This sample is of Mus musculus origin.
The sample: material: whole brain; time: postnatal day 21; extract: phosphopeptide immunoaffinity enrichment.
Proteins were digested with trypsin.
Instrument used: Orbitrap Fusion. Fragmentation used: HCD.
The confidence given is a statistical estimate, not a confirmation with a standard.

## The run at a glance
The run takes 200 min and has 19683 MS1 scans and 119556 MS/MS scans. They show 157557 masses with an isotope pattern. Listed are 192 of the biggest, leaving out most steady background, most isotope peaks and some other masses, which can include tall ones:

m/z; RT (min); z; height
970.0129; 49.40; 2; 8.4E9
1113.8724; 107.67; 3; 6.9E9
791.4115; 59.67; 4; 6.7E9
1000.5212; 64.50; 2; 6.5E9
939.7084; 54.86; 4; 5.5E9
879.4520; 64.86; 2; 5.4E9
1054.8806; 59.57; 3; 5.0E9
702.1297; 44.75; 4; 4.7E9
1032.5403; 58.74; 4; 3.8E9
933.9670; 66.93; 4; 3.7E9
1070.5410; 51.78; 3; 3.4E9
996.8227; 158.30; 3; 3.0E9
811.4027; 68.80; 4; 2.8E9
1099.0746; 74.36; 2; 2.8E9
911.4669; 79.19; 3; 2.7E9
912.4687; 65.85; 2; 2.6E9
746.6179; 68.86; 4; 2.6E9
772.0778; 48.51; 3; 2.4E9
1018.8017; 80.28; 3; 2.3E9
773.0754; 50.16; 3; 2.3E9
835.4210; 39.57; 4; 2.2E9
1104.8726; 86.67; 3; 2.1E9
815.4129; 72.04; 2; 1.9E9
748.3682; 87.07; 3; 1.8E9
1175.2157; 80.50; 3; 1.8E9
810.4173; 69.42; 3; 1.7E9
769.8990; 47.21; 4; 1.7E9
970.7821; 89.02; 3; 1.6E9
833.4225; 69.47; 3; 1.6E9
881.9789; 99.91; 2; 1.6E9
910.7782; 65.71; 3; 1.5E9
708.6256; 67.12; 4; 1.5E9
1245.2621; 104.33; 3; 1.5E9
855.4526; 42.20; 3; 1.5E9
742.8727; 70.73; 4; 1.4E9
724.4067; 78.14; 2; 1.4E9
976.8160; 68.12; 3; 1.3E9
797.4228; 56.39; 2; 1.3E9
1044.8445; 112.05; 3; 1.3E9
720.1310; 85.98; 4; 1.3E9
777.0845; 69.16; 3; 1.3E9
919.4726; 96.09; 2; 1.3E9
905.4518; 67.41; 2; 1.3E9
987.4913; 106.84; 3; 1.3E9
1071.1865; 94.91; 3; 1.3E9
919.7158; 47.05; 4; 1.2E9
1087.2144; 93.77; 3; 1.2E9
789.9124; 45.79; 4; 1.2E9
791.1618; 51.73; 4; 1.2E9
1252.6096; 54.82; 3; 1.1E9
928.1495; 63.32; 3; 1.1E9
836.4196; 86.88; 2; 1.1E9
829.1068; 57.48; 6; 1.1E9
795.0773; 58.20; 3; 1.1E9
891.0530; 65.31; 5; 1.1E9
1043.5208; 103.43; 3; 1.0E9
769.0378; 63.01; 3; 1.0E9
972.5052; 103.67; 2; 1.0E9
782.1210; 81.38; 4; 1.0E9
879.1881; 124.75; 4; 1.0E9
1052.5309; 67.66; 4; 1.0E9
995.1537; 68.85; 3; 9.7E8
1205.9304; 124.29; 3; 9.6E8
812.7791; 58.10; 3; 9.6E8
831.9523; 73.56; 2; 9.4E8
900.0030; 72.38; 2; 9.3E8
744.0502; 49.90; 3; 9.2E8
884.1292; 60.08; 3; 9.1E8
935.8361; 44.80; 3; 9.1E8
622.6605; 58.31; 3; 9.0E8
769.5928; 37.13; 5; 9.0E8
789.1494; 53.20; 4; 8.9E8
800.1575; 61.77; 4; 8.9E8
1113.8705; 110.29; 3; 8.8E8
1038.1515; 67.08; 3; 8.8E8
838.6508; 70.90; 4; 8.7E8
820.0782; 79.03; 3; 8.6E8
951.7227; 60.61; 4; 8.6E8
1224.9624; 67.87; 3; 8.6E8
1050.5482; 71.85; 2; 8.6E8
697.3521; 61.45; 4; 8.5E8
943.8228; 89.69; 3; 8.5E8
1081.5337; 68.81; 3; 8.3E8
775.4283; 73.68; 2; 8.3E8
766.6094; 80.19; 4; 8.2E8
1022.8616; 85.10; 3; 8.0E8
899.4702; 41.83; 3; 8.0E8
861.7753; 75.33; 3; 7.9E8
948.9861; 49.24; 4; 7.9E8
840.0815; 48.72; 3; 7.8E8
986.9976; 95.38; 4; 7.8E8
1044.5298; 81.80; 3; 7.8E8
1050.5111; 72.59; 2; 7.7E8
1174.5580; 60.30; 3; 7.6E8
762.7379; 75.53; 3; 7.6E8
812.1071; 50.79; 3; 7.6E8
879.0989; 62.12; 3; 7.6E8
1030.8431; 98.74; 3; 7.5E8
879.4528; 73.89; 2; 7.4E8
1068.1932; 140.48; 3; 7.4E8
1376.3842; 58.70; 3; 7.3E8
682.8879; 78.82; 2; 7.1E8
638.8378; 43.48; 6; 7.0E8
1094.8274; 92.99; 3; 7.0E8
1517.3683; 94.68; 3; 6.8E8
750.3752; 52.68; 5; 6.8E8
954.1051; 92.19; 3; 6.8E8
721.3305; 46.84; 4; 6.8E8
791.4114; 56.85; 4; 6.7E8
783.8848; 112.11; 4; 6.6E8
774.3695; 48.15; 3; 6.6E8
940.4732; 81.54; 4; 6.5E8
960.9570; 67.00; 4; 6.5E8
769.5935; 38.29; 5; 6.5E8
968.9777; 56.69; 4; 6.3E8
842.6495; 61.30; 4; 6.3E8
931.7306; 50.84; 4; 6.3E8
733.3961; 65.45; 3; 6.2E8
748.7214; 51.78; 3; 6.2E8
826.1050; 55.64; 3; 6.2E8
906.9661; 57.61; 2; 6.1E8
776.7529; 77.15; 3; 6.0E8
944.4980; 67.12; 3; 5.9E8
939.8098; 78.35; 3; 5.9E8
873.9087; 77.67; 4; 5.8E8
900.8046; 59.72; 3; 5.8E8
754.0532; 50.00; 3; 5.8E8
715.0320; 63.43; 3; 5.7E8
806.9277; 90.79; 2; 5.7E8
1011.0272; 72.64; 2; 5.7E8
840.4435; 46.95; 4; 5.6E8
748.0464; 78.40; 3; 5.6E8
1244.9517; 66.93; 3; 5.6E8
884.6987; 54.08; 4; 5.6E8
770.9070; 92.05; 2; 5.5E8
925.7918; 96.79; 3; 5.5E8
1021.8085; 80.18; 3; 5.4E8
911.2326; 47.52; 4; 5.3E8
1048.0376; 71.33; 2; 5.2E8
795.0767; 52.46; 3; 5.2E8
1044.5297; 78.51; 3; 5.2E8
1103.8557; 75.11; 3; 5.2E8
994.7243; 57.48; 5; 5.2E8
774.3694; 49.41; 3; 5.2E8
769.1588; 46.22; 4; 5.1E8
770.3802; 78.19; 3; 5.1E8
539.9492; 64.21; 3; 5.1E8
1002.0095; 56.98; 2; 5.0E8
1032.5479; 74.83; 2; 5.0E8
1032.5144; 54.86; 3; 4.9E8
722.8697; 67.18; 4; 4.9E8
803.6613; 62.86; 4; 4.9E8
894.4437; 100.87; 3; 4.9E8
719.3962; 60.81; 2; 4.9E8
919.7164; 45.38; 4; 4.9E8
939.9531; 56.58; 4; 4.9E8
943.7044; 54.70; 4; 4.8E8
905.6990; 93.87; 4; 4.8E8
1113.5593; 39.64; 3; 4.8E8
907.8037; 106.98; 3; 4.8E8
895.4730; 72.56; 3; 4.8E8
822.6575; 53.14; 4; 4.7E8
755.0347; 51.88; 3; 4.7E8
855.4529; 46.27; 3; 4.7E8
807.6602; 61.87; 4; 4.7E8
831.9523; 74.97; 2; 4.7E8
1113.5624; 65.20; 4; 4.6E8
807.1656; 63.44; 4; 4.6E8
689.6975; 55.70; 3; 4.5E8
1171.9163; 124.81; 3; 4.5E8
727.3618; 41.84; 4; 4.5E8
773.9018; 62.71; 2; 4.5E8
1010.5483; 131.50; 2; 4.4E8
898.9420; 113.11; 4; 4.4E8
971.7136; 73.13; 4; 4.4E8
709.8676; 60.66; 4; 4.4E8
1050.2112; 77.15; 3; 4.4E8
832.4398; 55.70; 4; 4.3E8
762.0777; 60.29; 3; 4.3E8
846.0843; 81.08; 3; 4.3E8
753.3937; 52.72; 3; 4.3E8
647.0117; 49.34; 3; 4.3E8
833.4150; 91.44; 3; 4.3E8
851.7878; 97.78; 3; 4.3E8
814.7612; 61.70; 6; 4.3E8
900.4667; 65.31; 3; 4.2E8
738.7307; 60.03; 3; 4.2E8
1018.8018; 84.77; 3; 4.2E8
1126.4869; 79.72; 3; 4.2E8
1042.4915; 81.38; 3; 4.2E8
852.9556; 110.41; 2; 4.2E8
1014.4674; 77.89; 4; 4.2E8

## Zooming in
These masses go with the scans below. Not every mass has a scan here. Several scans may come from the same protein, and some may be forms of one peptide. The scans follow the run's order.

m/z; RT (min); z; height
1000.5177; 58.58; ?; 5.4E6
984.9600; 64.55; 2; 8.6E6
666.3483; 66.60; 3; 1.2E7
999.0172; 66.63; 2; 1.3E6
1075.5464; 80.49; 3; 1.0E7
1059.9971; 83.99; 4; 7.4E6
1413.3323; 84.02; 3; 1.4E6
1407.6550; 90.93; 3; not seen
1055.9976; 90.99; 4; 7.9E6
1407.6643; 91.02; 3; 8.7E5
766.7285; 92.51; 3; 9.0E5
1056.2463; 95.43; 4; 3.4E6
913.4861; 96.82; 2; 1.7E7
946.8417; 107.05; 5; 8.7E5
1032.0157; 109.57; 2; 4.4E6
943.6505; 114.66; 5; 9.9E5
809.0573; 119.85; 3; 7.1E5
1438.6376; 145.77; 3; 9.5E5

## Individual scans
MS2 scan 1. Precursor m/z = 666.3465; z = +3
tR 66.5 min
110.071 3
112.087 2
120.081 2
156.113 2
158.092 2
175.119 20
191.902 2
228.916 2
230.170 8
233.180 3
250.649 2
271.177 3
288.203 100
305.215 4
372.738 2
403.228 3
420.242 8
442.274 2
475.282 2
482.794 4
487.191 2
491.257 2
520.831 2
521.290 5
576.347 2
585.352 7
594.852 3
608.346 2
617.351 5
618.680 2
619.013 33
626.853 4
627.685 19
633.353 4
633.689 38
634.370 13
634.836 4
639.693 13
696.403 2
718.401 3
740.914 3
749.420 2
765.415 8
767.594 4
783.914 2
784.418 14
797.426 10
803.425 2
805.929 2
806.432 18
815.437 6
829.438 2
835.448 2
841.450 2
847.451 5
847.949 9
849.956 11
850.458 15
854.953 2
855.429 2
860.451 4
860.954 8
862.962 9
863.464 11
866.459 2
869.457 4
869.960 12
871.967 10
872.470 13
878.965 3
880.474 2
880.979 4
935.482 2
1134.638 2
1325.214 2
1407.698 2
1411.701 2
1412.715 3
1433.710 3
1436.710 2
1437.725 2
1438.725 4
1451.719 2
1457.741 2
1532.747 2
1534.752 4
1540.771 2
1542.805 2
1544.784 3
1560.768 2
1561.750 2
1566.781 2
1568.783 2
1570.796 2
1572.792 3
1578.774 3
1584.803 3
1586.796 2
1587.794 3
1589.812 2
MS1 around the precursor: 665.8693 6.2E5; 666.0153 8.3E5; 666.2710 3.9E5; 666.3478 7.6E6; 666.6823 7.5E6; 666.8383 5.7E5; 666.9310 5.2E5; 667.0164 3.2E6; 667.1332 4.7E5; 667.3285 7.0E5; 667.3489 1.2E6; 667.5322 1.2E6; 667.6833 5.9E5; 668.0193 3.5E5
Likeliest peptide: [+304.2071]-DTLMTS[+79.9663]K[+304.2071]EDIR [95%]; else [+304.2071]-DTLMT[+79.9663]SK[+304.2071]EDIR [5%]
The fragments leave the site open.
Fragment matches for the leading candidate: {"immonium R-NH3": 112.087, "y1-NH3": 158.092, "y1": 175.119, "y2-NH3": 271.177, "y2": 288.203, "whole tag": 305.215, "y3": 403.228, "b1": 420.242, "y5(2+)": 482.794, "b2": 521.290, "y8-H3PO4(2+)": 633.353, "precursor-H3PO4(3+)": 633.689, "b3": 634.370, "b4": 765.415, "b9-H3PO4(2+)": 806.432, "b9(2+)": 855.429, "b10-H3PO4(2+)": 862.962, "b10-H3PO4(2+) 13C": 863.464, "b5": 866.459, "b6-H3PO4": 935.482, "y7-H3PO4": 1134.638, "y10-NH3": 1560.768}

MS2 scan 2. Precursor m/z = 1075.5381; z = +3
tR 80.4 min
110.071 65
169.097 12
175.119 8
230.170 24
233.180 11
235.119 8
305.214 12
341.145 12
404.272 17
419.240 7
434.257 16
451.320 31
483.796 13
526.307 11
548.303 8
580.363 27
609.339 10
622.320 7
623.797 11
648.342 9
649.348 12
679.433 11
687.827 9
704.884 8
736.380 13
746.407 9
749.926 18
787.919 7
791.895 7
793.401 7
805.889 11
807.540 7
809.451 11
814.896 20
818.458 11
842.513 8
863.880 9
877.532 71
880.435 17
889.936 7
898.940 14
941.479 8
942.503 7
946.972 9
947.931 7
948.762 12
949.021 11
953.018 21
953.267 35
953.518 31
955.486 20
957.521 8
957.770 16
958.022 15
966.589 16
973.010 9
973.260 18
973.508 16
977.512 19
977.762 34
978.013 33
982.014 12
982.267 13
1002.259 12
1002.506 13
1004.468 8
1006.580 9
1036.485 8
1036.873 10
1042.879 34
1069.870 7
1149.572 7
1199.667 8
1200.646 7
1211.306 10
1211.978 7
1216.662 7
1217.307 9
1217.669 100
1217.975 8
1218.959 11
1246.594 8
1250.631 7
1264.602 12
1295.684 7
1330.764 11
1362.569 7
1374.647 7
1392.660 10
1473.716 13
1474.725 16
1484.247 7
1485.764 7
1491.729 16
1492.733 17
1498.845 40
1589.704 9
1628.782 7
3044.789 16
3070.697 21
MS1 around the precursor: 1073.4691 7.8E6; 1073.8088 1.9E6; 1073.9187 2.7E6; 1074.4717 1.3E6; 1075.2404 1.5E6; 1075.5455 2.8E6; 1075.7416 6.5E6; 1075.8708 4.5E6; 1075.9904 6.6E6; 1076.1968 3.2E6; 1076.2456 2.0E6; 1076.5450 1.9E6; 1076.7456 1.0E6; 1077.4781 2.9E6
Likeliest peptide: [+304.2071]-ENTSGSSS[+79.9663]LDQVHPALPNEPTVEK[+304.2071] [50%]; else [+304.2071]-ENTSGSS[+79.9663]SLDQVHPALPNEPTVEK[+304.2071] [45%]
The fragments leave the site open.
Fragment matches for the leading candidate: {"immonium H": 110.071, "internal PA": 169.097, "internal HP": 235.119, "whole tag": 305.214, "internal PNE": 341.145, "internal HPAL": 419.240, "b1": 434.257, "y1": 451.320, "b2": 548.303, "y2": 580.363, "y8(2+)": 609.339, "internal PALPNE": 622.320, "b3": 649.348, "y3": 679.433, "b4": 736.380, "y11(2+)": 749.926, "b5": 793.401, "y12-H2O(2+)": 809.451, "b13-H3PO4(2+)": 814.896, "y12(2+)": 818.458, "b13(2+)": 863.880, "y5": 877.532, "b6": 880.435, "b15-H3PO4(2+)": 898.940, "b15(2+)": 947.931, "b16-H3PO4(2+)": 955.486, "b16(2+)": 1004.468, "y6": 1006.580, "b8-H3PO4": 1036.485, "precursor-H3PO4(3+)": 1042.879, "precursor-NH3(3+)": 1069.870, "b9-H3PO4": 1149.572, "y8-H2O": 1199.667, "y8-NH3": 1200.646, "y8": 1217.669, "b10-H3PO4": 1264.602, "y9": 1330.764, "b10": 1362.569, "b11-H3PO4": 1392.660, "b12-H3PO4": 1491.729, "b12-H3PO4 13C": 1492.733, "y11": 1498.845, "b12": 1589.704, "b13-H3PO4": 1628.782}

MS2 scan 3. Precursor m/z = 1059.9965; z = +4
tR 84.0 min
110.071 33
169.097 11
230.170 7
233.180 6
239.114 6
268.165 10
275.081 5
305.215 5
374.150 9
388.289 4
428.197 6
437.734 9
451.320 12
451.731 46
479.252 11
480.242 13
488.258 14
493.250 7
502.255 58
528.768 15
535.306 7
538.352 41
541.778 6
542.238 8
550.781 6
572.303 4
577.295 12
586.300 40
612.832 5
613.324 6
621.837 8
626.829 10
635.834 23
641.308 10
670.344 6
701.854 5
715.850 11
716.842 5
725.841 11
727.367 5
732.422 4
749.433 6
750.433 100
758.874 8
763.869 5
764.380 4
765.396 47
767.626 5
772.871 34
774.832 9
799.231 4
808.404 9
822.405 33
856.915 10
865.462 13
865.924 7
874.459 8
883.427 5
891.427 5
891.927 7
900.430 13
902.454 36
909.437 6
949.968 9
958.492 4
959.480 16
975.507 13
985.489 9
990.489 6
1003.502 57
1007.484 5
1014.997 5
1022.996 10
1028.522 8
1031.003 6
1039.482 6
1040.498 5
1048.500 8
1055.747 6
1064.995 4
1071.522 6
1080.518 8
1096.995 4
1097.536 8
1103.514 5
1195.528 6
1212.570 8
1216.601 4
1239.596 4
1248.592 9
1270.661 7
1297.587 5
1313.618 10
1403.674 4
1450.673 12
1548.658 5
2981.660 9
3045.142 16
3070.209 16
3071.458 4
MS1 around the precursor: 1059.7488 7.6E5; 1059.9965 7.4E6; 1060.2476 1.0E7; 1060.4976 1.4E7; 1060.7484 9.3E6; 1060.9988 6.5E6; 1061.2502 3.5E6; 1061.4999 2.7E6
Likeliest peptide: [+304.2071]-TETEHTPAVC[+57.0215]NVSSVQN[+0.9840]GIM[+15.9949]LVHTDS[+79.9663]YDPDSK[+304.2071] [90%]
Fragment matches: {"immonium H": 110.071, "internal PA": 169.097, "internal HT": 239.114, "internal PAV": 268.165, "internal C[+57.0215]N": 275.081, "whole tag": 305.215, "internal VC[+57.0215]N": 374.150, "internal PAVC[+57.0215]": 428.197, "y1": 451.320, "b5(2+)": 451.731, "b6-H2O(2+)": 493.250, "b6(2+)": 502.255, "b2": 535.306, "y2": 538.352, "b7-H2O(2+)": 541.778, "internal PAVC[+57.0215]N": 542.238, "b7(2+)": 550.781, "b8-H2O(2+)": 577.295, "b8(2+)": 586.300, "b9-H2O(2+)": 626.829, "b9(2+)": 635.834, "internal PAVC[+57.0215]NV": 641.308, "b10(2+)": 715.850, "y10-H3PO4(2+)": 725.841, "y4-H2O": 732.422, "y4": 750.433, "b11-H2O(2+)": 763.869, "b4": 765.396, "b11(2+)": 772.871, "y10(2+)": 774.832, "b12(2+)": 822.405, "b13-H2O(2+)": 856.915, "y5": 865.462, "b13(2+)": 865.924, "a5": 874.459, "b14-H2O(2+)": 900.430, "b5": 902.454, "b14(2+)": 909.437, "b15-H2O(2+)": 949.968, "a6": 975.507, "b6-H2O": 985.489, "y15-H3PO4(2+)": 990.489, "b6": 1003.502, "y15-CH4SO(2+)": 1007.484, "b16(2+)": 1022.996, "y6": 1028.522, "y15(2+)": 1039.482, "precursor-NH3(4+)": 1055.747, "y16-CH4SO(2+)": 1064.995, "b17(2+)": 1080.518, "y16(2+)": 1096.995, "y7-H3PO4": 1097.536, "y7": 1195.528, "y8-H3PO4": 1212.570, "y20-H3PO4(2+)": 1248.592, "b9": 1270.661, "y20(2+)": 1297.587, "y9-H3PO4": 1313.618, "y10-H3PO4": 1450.673, "y10": 1548.658}

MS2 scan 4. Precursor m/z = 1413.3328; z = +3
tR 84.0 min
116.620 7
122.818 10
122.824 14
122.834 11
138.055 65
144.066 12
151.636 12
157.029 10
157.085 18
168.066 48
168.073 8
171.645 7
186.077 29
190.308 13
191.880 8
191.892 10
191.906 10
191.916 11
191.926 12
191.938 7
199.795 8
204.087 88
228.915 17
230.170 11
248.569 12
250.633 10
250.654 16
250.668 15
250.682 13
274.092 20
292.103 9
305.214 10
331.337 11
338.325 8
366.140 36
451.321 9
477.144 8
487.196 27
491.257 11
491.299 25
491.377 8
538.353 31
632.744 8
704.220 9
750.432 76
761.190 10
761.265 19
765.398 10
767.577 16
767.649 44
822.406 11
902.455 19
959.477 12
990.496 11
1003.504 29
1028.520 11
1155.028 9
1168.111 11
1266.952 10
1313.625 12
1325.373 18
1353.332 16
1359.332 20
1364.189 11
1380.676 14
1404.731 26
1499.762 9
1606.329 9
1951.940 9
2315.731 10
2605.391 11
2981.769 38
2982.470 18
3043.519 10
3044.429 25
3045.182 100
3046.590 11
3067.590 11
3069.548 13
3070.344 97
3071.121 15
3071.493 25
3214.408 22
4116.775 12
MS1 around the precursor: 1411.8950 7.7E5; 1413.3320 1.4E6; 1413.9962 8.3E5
Likeliest peptide: [+304.2071]-TETEHTPAVC[+57.0215]NVSSVQNGIM[+15.9949]LVHTDS[+79.9663]YDPDSK[+304.2071] at M+2 [45%]; else [+304.2071]-TETEHTPAVC[+57.0215]NVSSVQNGIM[+15.9949]LVHT[+79.9663]DSYDPDSK[+304.2071] at M+2 [35%]
The fragments leave the site open.
Fragment matches for the leading candidate: {"whole tag": 305.214, "y1": 451.321, "y2": 538.353, "y4": 750.432, "b4": 765.398, "b12(2+)": 822.406, "b5": 902.455, "y15-H3PO4(2+)": 990.496, "b6": 1003.504, "y6": 1028.520, "y9-H3PO4": 1313.625}

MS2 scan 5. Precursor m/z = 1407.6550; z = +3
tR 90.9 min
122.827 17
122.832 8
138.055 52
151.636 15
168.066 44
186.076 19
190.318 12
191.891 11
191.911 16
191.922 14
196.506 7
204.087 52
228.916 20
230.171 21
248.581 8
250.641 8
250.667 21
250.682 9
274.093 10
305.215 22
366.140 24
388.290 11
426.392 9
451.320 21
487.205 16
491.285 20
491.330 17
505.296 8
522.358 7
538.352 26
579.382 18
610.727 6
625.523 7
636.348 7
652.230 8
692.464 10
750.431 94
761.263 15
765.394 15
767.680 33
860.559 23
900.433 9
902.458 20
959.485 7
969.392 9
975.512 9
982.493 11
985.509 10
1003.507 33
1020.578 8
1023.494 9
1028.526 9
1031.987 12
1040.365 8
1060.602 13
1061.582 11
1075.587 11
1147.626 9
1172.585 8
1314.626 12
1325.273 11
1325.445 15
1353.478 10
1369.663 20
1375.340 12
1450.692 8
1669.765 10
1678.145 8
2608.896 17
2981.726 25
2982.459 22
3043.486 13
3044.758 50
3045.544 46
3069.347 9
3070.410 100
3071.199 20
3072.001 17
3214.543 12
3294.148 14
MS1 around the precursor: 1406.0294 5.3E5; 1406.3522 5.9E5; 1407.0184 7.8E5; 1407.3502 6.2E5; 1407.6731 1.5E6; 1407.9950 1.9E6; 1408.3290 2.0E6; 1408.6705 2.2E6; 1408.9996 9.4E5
Likeliest peptide: [+304.2071]-TETEHTPAVC[+57.0215]NVS[+79.9663]SVQN[+0.9840]GIMLVHTDSYDPDSK[+304.2071] [45%]; else [+304.2071]-TETEHTPAVC[+57.0215]NVS[+79.9663]SVQNGIMLVHTDSYDPDSK[+304.2071] at M+1 [10%]; else [+304.2071]-TETEHTPAVC[+57.0215]NVSS[+79.9663]VQNGIMLVHTDSYDPDSK[+304.2071] at M+1 [10%]; else [+304.2071]-TETEHT[+79.9663]PAVC[+57.0215]NVSSVQNGIMLVHTDSYDPDSK[+304.2071] at M+1 [5%]
Fragment matches for the leading candidate: {"whole tag": 305.215, "y1": 451.320, "y2": 538.352, "b3": 636.348, "y4": 750.431, "b4": 765.394, "b14-H3PO4(2+)": 900.433, "b5": 902.458, "a6": 975.512, "y15-H2O(2+)": 982.493, "b6": 1003.507, "y6": 1028.526, "y10-H2O": 1450.692, "b27-H2O(2+)": 1669.765}

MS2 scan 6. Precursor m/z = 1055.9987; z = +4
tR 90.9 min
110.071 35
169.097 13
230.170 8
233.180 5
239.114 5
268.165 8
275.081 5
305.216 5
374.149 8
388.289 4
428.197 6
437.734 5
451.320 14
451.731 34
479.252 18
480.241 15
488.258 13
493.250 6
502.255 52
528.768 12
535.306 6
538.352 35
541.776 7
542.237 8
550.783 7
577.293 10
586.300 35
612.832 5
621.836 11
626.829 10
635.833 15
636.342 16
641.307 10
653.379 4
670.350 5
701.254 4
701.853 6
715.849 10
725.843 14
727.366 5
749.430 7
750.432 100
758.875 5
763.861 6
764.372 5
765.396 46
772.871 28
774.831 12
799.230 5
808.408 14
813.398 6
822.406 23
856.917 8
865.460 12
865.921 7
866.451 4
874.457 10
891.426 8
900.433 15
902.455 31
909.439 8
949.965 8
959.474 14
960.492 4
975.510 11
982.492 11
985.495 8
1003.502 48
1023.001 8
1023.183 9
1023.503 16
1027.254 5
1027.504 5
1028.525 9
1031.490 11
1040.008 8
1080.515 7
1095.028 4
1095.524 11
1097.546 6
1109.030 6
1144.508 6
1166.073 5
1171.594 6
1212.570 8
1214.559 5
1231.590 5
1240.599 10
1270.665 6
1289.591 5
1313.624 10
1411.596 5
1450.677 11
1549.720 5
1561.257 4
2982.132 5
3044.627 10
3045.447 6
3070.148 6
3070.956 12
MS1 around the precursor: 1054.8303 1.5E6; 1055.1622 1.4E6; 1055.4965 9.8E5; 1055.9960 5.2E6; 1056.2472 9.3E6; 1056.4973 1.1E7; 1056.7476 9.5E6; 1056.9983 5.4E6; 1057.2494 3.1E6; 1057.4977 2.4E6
Against scan 3, the neutral mass is about 15.99 Da lighter. Shared peaks include that scan's b16(2+), b17(2+), y1, y2, y4, y5, y6 and y10(2+). Shifted by that mass, divided by the ion's charge: that scan's y15(2+) to 1031.490, y20(2+) to 1289.591.
Likeliest peptide: [+304.2071]-TETEHTPAVC[+57.0215]NVSSVQN[+0.9840]GIMLVHTDS[+79.9663]YDPDSK[+304.2071] [90%]
Fragment matches: {"immonium H": 110.071, "internal PA": 169.097, "internal HT": 239.114, "internal PAV": 268.165, "internal C[+57.0215]N": 275.081, "whole tag": 305.216, "internal VC[+57.0215]N": 374.149, "internal PAVC[+57.0215]": 428.197, "y1": 451.320, "b5(2+)": 451.731, "b6-H2O(2+)": 493.250, "b6(2+)": 502.255, "b2": 535.306, "y2": 538.352, "b7-H2O(2+)": 541.776, "internal PAVC[+57.0215]N": 542.237, "b7(2+)": 550.783, "b8-H2O(2+)": 577.293, "b8(2+)": 586.300, "b9-H2O(2+)": 626.829, "b9(2+)": 635.833, "internal PAVC[+57.0215]NV": 641.307, "y3": 653.379, "b10(2+)": 715.849, "y10-H3PO4(2+)": 725.843, "y4": 750.432, "b11-H2O(2+)": 763.861, "b4": 765.396, "b11(2+)": 772.871, "y10(2+)": 774.831, "b12-H2O(2+)": 813.398, "b12(2+)": 822.406, "b13-H2O(2+)": 856.917, "y5": 865.460, "b13(2+)": 865.921, "a5": 874.457, "b14-H2O(2+)": 900.433, "b5": 902.455, "b14(2+)": 909.439, "b15-H2O(2+)": 949.965, "a6": 975.510, "y15-H3PO4(2+)": 982.492, "b6-H2O": 985.495, "b6": 1003.502, "b16(2+)": 1023.001, "b16(2+) 13C": 1023.503, "y6": 1028.525, "y15(2+)": 1031.490, "y16-H3PO4(2+)": 1040.008, "b17(2+)": 1080.515, "y7-H3PO4": 1097.546, "b18(2+)": 1109.030, "y17-NH3(2+)": 1144.508, "b8": 1171.594, "y8-H3PO4": 1212.570, "y20-H3PO4(2+)": 1240.599, "b9": 1270.665, "y20(2+)": 1289.591, "y9-H3PO4": 1313.624, "y9": 1411.596, "y10-H3PO4": 1450.677}

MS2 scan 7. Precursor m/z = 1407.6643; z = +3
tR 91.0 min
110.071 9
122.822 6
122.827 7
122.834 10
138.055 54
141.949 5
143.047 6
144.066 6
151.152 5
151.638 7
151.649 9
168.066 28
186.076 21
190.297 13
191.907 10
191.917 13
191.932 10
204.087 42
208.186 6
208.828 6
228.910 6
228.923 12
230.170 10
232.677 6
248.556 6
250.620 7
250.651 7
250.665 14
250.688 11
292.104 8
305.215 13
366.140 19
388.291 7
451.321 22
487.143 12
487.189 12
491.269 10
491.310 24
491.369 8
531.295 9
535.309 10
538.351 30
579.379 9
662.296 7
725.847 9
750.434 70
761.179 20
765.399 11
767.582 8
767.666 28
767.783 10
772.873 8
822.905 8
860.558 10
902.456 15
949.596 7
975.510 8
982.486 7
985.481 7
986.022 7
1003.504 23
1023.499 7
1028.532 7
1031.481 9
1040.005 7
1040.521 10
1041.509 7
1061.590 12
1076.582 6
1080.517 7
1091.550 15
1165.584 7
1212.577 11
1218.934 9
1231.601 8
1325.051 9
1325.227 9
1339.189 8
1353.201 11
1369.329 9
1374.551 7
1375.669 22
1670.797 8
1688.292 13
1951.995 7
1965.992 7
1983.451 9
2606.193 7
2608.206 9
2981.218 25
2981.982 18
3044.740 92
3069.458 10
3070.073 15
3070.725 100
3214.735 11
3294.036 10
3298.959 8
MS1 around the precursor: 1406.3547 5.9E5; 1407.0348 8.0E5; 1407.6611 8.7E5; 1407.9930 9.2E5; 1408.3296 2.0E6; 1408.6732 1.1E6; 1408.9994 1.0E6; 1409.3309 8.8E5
The same neutral mass as scan 6, in a different charge state and at about the same time. A modification may sit on another residue here, which would move the fragments between the two sites. Recurring here: scan 6's b6, b11(2+), b17(2+), y1, y2, y4, y6 and y15(2+).
Likeliest peptide: [+304.2071]-TETEHTPAVC[+57.0215]NVSSVQN[+0.9840]GIMLVHT[+79.9663]DSYDPDSK[+304.2071] [85%]
Fragment matches: {"immonium H": 110.071, "whole tag": 305.215, "y1": 451.321, "b2": 535.309, "y2": 538.351, "y10-H3PO4(2+)": 725.847, "y4": 750.434, "b4": 765.399, "b11(2+)": 772.873, "b5": 902.456, "a6": 975.510, "y15-H3PO4(2+)": 982.486, "b6": 1003.504, "y6": 1028.532, "y15(2+)": 1031.481, "y16-H3PO4(2+)": 1040.005, "b17(2+)": 1080.517, "y8-H2O": 1212.577}

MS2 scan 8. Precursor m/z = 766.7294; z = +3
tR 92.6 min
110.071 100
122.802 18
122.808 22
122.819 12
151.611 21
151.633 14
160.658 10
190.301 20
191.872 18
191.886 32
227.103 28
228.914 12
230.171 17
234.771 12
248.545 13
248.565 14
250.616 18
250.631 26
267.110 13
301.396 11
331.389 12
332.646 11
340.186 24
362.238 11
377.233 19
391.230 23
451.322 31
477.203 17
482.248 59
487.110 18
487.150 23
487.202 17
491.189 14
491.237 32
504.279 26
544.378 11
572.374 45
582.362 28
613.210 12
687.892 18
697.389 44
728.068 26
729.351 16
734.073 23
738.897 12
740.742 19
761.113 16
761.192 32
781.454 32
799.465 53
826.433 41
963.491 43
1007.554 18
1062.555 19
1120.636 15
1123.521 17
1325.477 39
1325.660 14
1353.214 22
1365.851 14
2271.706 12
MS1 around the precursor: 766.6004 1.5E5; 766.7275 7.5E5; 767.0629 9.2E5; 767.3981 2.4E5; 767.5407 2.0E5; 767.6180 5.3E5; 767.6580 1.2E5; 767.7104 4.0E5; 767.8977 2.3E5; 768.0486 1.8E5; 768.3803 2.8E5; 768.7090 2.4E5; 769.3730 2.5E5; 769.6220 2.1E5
Likeliest peptide: [+304.2071]-GPLSS[+79.9663]APEIVHEDMK[+304.2071] [75%]; else [+304.2071]-GPLS[+79.9663]SAPEIVHEDMK[+304.2071] [20%]
The fragments leave the site open.
Fragment matches for the leading candidate: {"immonium H": 110.071, "internal PE": 227.103, "internal HE": 267.110, "internal PEI": 340.186, "b1": 362.238, "y1": 451.322, "y5(2+)": 482.248, "a3": 544.378, "b3": 572.374, "y2": 582.362, "b11-H3PO4(2+)": 687.892, "y3": 697.389, "precursor-H3PO4(3+)": 734.073, "b6-H3PO4": 799.465, "y4": 826.433, "y5": 963.491, "y6": 1062.555}

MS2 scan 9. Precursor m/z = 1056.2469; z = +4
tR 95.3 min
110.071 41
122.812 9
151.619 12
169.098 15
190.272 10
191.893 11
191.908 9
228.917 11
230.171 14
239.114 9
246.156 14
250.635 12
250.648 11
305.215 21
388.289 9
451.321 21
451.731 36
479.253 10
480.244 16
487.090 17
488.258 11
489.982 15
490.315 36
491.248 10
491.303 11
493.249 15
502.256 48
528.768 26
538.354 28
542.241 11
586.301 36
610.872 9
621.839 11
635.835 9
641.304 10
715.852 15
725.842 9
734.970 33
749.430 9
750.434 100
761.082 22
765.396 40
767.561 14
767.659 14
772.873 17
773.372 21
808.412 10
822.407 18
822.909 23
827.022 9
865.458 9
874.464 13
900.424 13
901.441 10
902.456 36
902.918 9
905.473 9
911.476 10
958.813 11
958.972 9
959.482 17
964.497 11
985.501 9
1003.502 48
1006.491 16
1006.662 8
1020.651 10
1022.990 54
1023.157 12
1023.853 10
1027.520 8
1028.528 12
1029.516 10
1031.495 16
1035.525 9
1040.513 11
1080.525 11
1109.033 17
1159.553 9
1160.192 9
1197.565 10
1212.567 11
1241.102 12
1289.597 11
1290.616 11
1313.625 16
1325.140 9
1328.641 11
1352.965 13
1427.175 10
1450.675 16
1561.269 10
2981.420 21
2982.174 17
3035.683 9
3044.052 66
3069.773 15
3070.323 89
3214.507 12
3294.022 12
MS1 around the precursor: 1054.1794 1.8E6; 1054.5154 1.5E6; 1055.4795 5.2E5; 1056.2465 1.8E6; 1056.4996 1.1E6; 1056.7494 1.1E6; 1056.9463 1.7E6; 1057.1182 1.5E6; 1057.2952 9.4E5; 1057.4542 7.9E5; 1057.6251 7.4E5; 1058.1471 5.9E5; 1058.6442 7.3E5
Likeliest peptide: [+304.2071]-TETEHTPAVC[+57.0215]NVSSVQN[+0.9840]GIMLVHT[+79.9663]DSYDPDSK[+304.2071] at M+1 [90%]
Fragment matches: {"immonium H": 110.071, "internal PA": 169.098, "internal HT": 239.114, "whole tag": 305.215, "y1": 451.321, "b5(2+)": 451.731, "b6-H2O(2+)": 493.249, "b6(2+)": 502.256, "y2": 538.354, "internal PAVC[+57.0215]N": 542.241, "b8(2+)": 586.301, "b9(2+)": 635.835, "b10(2+)": 715.852, "y10-H3PO4(2+)": 725.842, "y4": 750.434, "b4": 765.396, "b11(2+)": 772.873, "b11(2+) 13C": 773.372, "b12(2+)": 822.407, "b12(2+) 13C": 822.909, "y5": 865.458, "a5": 874.464, "b5": 902.456, "b15(2+)": 958.972, "b15(2+) 13C": 959.482, "b6-H2O": 985.501, "b6": 1003.502, "y6": 1028.528, "b17(2+)": 1080.525, "b18(2+)": 1109.033, "y8-H2O": 1212.567, "y20(2+)": 1289.597, "y9-H3PO4": 1313.625, "y23-H3PO4(2+)": 1427.175, "y10-H3PO4": 1450.675}

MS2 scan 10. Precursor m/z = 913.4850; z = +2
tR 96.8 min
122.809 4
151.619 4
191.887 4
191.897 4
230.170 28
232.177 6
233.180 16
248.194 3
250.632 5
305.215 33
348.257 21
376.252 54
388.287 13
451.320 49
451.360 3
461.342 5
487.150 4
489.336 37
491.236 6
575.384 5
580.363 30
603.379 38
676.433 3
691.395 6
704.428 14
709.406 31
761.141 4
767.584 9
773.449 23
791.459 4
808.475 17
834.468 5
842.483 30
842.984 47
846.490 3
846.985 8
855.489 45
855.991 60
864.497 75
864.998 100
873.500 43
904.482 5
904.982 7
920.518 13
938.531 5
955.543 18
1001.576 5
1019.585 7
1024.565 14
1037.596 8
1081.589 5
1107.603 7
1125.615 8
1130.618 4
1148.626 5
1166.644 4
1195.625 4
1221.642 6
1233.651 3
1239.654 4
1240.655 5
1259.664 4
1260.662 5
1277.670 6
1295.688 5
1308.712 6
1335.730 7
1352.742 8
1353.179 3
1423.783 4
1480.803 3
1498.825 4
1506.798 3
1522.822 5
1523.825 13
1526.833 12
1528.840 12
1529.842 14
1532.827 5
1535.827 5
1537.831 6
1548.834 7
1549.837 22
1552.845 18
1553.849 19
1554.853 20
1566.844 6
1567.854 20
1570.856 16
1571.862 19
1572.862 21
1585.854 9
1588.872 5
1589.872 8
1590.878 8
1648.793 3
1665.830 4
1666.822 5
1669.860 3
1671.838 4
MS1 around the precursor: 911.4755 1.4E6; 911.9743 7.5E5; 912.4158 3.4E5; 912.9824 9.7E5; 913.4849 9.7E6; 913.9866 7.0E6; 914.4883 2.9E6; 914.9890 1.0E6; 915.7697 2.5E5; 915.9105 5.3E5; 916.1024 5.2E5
Likeliest peptide: [+304.2071]-ALNTS[+79.9663]FVEEK[+304.2071] [99%]
Fragment matches: {"whole tag": 305.215, "a1": 348.257, "b1": 376.252, "y1": 451.320, "a2": 461.342, "b2": 489.336, "a3": 575.384, "y2": 580.363, "b3": 603.379, "a4": 676.433, "y3-H2O": 691.395, "b4": 704.428, "y3": 709.406, "b5-H3PO4": 773.449, "y4": 808.475, "precursor-H3PO4(2+)": 864.497, "precursor-H3PO4(2+) 13C": 864.998, "precursor-H2O(2+)": 904.482, "precursor-H2O(2+) 13C": 904.982, "b6-H3PO4": 920.518, "y5": 955.543, "b7-H3PO4": 1019.585, "y6-H3PO4": 1024.565, "y7-H3PO4": 1125.615, "b8-H3PO4": 1148.626, "y8-H3PO4": 1239.654, "y8-H3PO4 13C": 1240.655, "b9-H3PO4": 1277.670, "y9-H3PO4": 1352.742}

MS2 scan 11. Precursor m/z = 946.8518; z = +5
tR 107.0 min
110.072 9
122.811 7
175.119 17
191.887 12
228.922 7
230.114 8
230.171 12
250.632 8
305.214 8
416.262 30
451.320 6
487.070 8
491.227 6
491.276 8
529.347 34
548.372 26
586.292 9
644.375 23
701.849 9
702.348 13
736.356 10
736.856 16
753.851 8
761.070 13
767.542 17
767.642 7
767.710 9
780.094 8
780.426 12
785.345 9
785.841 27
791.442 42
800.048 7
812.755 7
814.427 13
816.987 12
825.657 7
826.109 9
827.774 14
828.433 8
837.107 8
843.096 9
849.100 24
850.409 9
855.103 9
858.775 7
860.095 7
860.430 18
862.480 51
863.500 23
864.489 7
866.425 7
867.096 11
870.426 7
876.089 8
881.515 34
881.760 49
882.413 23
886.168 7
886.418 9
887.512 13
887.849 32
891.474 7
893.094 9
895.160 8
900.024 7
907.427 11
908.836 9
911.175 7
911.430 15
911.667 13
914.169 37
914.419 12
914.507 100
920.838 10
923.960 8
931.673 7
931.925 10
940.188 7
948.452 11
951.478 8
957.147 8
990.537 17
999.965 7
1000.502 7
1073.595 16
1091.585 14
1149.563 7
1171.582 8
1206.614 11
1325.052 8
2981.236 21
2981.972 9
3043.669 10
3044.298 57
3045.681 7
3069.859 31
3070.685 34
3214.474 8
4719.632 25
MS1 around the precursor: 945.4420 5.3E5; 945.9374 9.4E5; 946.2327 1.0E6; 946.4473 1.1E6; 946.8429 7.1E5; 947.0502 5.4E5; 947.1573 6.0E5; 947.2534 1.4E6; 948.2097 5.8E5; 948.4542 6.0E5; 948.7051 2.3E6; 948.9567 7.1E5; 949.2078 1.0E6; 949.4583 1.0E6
Likeliest peptide: [+304.2071]-DTLM[+15.9949]TS[+79.9663]K[+304.2071]EDIRDNVIHYDDEGGGEEDTQAFDIGALR [30%]; else [+304.2071]-DT[+79.9663]LM[+15.9949]TSK[+304.2071]EDIRDNVIHYDDEGGGEEDTQAFDIGALR [30%]; else [+304.2071]-DTLM[+15.9949]T[+79.9663]SK[+304.2071]EDIRDNVIHYDDEGGGEEDTQAFDIGALR [25%]
The fragments leave the site open.
Fragment matches for the leading candidate: {"immonium H": 110.072, "y1": 175.119, "whole tag": 305.214, "y4": 416.262, "y5": 529.347, "y6": 644.375, "y7": 791.442, "b15(3+)": 812.755, "b9-H3PO4(2+)": 814.427, "y8": 862.480, "b6-H3PO4": 951.478, "y9": 990.537, "y10": 1091.585, "y11": 1206.614}

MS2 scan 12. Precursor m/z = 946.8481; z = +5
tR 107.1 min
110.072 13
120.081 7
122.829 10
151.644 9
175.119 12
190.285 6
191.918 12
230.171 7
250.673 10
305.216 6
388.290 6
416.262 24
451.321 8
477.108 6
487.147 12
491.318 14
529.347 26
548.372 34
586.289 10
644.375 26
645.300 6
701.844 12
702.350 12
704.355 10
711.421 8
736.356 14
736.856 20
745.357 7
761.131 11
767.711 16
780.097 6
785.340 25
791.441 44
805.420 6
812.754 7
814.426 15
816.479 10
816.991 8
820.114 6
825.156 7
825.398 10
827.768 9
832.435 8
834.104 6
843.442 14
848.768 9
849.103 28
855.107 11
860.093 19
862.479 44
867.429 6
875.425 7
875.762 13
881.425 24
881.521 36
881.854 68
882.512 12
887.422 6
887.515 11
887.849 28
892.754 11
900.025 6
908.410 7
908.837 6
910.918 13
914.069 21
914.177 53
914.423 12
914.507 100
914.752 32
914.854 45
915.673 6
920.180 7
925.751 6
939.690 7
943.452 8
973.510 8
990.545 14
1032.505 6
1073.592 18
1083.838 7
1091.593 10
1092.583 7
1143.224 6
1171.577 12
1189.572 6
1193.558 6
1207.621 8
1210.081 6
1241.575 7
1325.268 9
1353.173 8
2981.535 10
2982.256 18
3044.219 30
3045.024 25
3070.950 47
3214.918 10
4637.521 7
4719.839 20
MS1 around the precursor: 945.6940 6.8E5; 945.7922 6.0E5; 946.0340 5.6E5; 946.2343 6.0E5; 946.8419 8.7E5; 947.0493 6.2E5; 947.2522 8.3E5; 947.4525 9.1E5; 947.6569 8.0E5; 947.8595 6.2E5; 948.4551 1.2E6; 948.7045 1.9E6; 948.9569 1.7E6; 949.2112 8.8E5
Likeliest peptide: [+304.2071]-DT[+79.9663]LM[+15.9949]TSK[+304.2071]EDIRDNVIHYDDEGGGEEDTQAFDIGALR [35%]; else [+304.2071]-DTLM[+15.9949]T[+79.9663]SK[+304.2071]EDIRDNVIHYDDEGGGEEDTQAFDIGALR [30%]; else [+304.2071]-DTLM[+15.9949]TS[+79.9663]K[+304.2071]EDIRDNVIHYDDEGGGEEDTQAFDIGALR [25%]
The fragments leave the site open.
Fragment matches for the leading candidate: {"immonium H": 110.072, "immonium F": 120.081, "y1": 175.119, "whole tag": 305.216, "y4": 416.262, "y5": 529.347, "y6": 644.375, "y7": 791.441, "b15(3+)": 812.754, "b9-H3PO4(2+)": 814.426, "y8": 862.479, "precursor-NH3(5+)": 943.452, "y9-NH3": 973.510, "y9": 990.545, "b20(3+)": 1032.505, "y10-H2O": 1073.592, "y29(3+)": 1083.838, "y10": 1091.593, "y11-NH3": 1189.572}

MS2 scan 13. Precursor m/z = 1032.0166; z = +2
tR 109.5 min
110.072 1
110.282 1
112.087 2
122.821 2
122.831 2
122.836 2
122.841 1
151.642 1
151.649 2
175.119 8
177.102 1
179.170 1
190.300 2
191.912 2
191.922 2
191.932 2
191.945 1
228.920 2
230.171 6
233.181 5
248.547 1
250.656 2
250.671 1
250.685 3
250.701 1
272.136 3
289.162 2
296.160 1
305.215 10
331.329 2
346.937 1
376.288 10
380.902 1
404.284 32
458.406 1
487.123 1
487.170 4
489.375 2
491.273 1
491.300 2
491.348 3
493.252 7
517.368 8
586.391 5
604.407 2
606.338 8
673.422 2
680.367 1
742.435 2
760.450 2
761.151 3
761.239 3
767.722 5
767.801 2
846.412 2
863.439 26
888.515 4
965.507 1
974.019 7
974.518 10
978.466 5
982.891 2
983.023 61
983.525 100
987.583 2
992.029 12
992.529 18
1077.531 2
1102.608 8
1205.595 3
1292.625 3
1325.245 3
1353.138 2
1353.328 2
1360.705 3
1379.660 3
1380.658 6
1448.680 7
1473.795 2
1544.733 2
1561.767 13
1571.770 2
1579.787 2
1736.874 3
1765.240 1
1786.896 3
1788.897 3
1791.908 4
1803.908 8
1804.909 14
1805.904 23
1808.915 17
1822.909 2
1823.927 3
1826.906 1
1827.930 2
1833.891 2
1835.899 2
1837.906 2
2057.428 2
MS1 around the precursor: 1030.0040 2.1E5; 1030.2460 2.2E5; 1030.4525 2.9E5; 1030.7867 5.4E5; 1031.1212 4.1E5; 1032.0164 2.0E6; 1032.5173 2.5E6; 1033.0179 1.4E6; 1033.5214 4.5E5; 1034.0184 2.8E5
Likeliest peptide: [+304.2071]-VIS[+79.9663]SSQVDQEIGFNR [85%]; else [+304.2071]-VISS[+79.9663]SQVDQEIGFNR [15%]
The fragments leave the site open.
Fragment matches for the leading candidate: {"immonium R-NH3": 112.087, "y1": 175.119, "y2-NH3": 272.136, "y2": 289.162, "whole tag": 305.215, "a1": 376.288, "b1": 404.284, "a2": 489.375, "y4": 493.252, "b2": 517.368, "b3-H3PO4": 586.391, "y5": 606.338, "b4-H3PO4": 673.422, "b5-H3PO4": 760.450, "y7-NH3": 846.412, "y7": 863.439, "b6-H3PO4": 888.515, "y8": 978.466, "precursor-H3PO4(2+)": 983.023, "precursor-H3PO4(2+) 13C": 983.525, "b7-H3PO4": 987.583, "y9": 1077.531, "b8-H3PO4": 1102.608, "y10": 1205.595, "y11": 1292.625, "y12": 1379.660, "y13-H3PO4": 1448.680, "y14-H3PO4": 1561.767}

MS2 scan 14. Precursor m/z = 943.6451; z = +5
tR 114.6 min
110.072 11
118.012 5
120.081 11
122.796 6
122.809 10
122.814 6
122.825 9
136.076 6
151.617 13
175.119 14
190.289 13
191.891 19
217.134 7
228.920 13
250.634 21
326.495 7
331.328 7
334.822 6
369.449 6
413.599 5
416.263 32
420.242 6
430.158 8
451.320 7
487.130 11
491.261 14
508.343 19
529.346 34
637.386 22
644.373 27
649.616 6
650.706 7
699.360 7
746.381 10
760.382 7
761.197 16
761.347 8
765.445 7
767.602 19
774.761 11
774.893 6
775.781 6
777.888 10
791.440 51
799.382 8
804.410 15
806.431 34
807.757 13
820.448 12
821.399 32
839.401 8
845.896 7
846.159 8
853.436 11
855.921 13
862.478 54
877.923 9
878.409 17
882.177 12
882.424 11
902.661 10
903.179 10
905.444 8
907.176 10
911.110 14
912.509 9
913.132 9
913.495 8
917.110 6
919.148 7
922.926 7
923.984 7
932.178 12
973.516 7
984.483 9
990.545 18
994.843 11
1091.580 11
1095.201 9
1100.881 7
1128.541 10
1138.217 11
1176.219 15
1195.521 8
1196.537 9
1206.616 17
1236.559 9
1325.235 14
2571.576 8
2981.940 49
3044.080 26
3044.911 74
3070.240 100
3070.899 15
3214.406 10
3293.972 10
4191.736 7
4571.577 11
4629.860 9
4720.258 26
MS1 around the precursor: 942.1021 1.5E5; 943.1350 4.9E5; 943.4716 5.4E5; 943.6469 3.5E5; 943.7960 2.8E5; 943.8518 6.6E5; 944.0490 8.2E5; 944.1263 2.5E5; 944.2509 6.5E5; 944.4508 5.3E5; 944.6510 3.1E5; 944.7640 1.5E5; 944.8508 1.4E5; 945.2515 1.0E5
Likeliest peptide: [+304.2071]-DT[+79.9663]LMTSK[+304.2071]EDIRDNVIHYDDEGGGEEDTQAFDIGALR [35%]; else [+304.2071]-DTLMT[+79.9663]SK[+304.2071]EDIRDNVIHYDDEGGGEEDTQAFDIGALR [30%]; else [+304.2071]-DTLMTS[+79.9663]K[+304.2071]EDIRDNVIHYDDEGGGEEDTQAFDIGALR [25%]
The fragments leave the site open.
Fragment matches for the leading candidate: {"immonium H": 110.072, "immonium F": 120.081, "immonium Y": 136.076, "y1": 175.119, "y4": 416.263, "b1": 420.242, "y5": 529.346, "y6": 644.373, "y7": 791.440, "b9-H3PO4(2+)": 806.431, "y8": 862.478, "y9-NH3": 973.516, "y9": 990.545, "y10": 1091.580, "y22-H2O(2+)": 1195.521, "y11": 1206.616}

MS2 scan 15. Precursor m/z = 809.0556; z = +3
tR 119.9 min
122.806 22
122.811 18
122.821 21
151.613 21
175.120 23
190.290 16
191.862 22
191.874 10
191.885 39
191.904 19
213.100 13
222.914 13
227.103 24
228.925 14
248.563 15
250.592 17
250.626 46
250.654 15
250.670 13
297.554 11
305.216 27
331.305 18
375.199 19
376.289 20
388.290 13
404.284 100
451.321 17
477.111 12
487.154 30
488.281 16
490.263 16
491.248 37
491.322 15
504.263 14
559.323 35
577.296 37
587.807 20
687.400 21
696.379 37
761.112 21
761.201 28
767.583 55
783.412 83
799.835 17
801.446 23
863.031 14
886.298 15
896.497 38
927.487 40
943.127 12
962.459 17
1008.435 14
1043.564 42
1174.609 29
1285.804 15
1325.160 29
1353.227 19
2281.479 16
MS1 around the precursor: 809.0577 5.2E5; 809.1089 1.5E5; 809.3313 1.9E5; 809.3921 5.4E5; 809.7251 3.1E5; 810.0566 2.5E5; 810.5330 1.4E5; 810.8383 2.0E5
Likeliest peptide: [+304.2071]-VPGENGS[+79.9663]PEMFLSHALAER [99%]
Fragment matches: {"y1": 175.120, "internal PE": 227.103, "whole tag": 305.216, "y3": 375.199, "a1": 376.289, "b1": 404.284, "y4": 488.281, "y5": 559.323, "y10(2+)": 587.807, "b4": 687.400, "y6": 696.379, "y7": 783.412, "b5": 801.446, "y8": 896.497, "b7-H3PO4": 927.487, "y18-H3PO4(2+)": 962.459, "b7-NH3": 1008.435, "y9": 1043.564, "y10": 1174.609}

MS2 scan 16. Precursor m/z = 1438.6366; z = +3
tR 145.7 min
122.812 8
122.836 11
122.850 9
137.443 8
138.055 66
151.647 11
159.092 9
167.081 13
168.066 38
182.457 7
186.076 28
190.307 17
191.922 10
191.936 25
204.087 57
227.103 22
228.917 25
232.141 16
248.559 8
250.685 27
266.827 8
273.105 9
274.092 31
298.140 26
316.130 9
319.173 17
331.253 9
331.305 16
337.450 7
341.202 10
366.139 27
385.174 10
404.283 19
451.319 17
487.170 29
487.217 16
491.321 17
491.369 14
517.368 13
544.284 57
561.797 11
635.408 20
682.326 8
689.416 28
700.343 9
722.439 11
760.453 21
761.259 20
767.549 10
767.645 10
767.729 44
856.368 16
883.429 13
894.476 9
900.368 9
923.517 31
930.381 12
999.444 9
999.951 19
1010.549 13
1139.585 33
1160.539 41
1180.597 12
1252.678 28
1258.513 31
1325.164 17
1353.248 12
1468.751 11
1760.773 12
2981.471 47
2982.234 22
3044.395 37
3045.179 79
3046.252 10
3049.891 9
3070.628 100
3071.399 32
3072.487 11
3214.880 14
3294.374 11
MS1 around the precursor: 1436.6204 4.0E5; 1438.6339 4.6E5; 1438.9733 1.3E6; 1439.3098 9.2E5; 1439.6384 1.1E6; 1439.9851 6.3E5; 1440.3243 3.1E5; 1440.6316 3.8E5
Likeliest peptide: [+304.2071]-VLGDAYSELSENSESWEPSAPEASSEPFDTSS[+79.9663]PQSGR [65%]; else [+304.2071]-VLGDAYSELSENSESWEPSAPEASSEPFDTS[+79.9663]SPQSGR [25%]
The fragments leave the site open.
Fragment matches for the leading candidate: {"immonium W": 159.092, "y2": 232.141, "internal APE": 298.140, "y3": 319.173, "internal EPSA": 385.174, "b1": 404.283, "b2": 517.368, "y5": 544.284, "b4": 689.416, "y7-H3PO4": 700.343, "b5": 760.453, "b6": 923.517, "b7": 1010.549, "b8": 1139.585, "y11-H3PO4": 1160.539, "b9": 1252.678, "y11": 1258.513, "b11": 1468.751, "y17-H3PO4": 1760.773, "y28-NH3": 3045.179}

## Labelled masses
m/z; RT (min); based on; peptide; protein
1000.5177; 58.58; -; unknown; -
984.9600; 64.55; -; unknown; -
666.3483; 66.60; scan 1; [+304.2071]-DTLMTS[+79.9663]K[+304.2071]EDIR (site uncertain); Cdh12
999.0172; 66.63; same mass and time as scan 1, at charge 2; [+304.2071]-DTLMTS[+79.9663]K[+304.2071]EDIR (site uncertain); Cdh12
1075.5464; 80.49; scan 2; [+304.2071]-ENTSGSSS[+79.9663]LDQVHPALPNEPTVEK[+304.2071] (site uncertain); Pja2
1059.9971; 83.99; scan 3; [+304.2071]-TETEHTPAVC[+57.0215]NVSSVQN[+0.9840]GIM[+15.9949]LVHTDS[+79.9663]YDPDSK[+304.2071]; Pja2
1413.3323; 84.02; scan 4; [+304.2071]-TETEHTPAVC[+57.0215]NVSSVQNGIM[+15.9949]LVHTDS[+79.9663]YDPDSK[+304.2071] at M+2 (only a guess); Pja2, if the peptide is right
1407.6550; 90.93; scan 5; [+304.2071]-TETEHTPAVC[+57.0215]NVS[+79.9663]SVQN[+0.9840]GIMLVHTDSYDPDSK[+304.2071] (only a guess); Pja2, if the peptide is right
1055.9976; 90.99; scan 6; [+304.2071]-TETEHTPAVC[+57.0215]NVSSVQN[+0.9840]GIMLVHTDS[+79.9663]YDPDSK[+304.2071]; Pja2
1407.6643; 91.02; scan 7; [+304.2071]-TETEHTPAVC[+57.0215]NVSSVQN[+0.9840]GIMLVHT[+79.9663]DSYDPDSK[+304.2071]; Pja2
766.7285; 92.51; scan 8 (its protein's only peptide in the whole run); [+304.2071]-GPLSS[+79.9663]APEIVHEDMK[+304.2071] (site uncertain); Cdk16 (rests on one peptide)
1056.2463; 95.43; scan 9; [+304.2071]-TETEHTPAVC[+57.0215]NVSSVQN[+0.9840]GIMLVHT[+79.9663]DSYDPDSK[+304.2071] at M+1; Pja2
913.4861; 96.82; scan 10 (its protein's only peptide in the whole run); [+304.2071]-ALNTS[+79.9663]FVEEK[+304.2071]; Grin3a (rests on one peptide)
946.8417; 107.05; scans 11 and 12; [+304.2071]-DT[+79.9663]LM[+15.9949]TSK[+304.2071]EDIRDNVIHYDDEGGGEEDTQAFDIGALR (site uncertain); Cdh12
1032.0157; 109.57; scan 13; [+304.2071]-VIS[+79.9663]SSQVDQEIGFNR (site uncertain); Pja2
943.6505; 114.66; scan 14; [+304.2071]-DT[+79.9663]LMTSK[+304.2071]EDIRDNVIHYDDEGGGEEDTQAFDIGALR (site uncertain); Cdh12
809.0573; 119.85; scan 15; [+304.2071]-VPGENGS[+79.9663]PEMFLSHALAER; Zhx3
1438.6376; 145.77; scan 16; [+304.2071]-VLGDAYSELSENSESWEPSAPEASSEPFDTSS[+79.9663]PQSGR (site uncertain); Zhx3

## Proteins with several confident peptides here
- Scans 1, 11, 12 and 14: 2 peptides of Cadherin-12 (Cdh12, Q5RJH3). These scans cover residues 644-679 of its 794 residues.
- Scans 2, 3, 6, 7, 9 and 13: 3 peptides of E3 ubiquitin-protein ligase Praja-2 (Pja2, Q80U04). These scans cover residues 74-97, 142-173 and 318-332 of its 707 residues. Scans 4 and 5 may belong here too.
- Scans 15 and 16: 2 peptides of Zinc fingers and homeoboxes protein 3 (Zhx3, Q8C0Q2). These scans cover residues 697-715 and 910-946 of its 951 residues.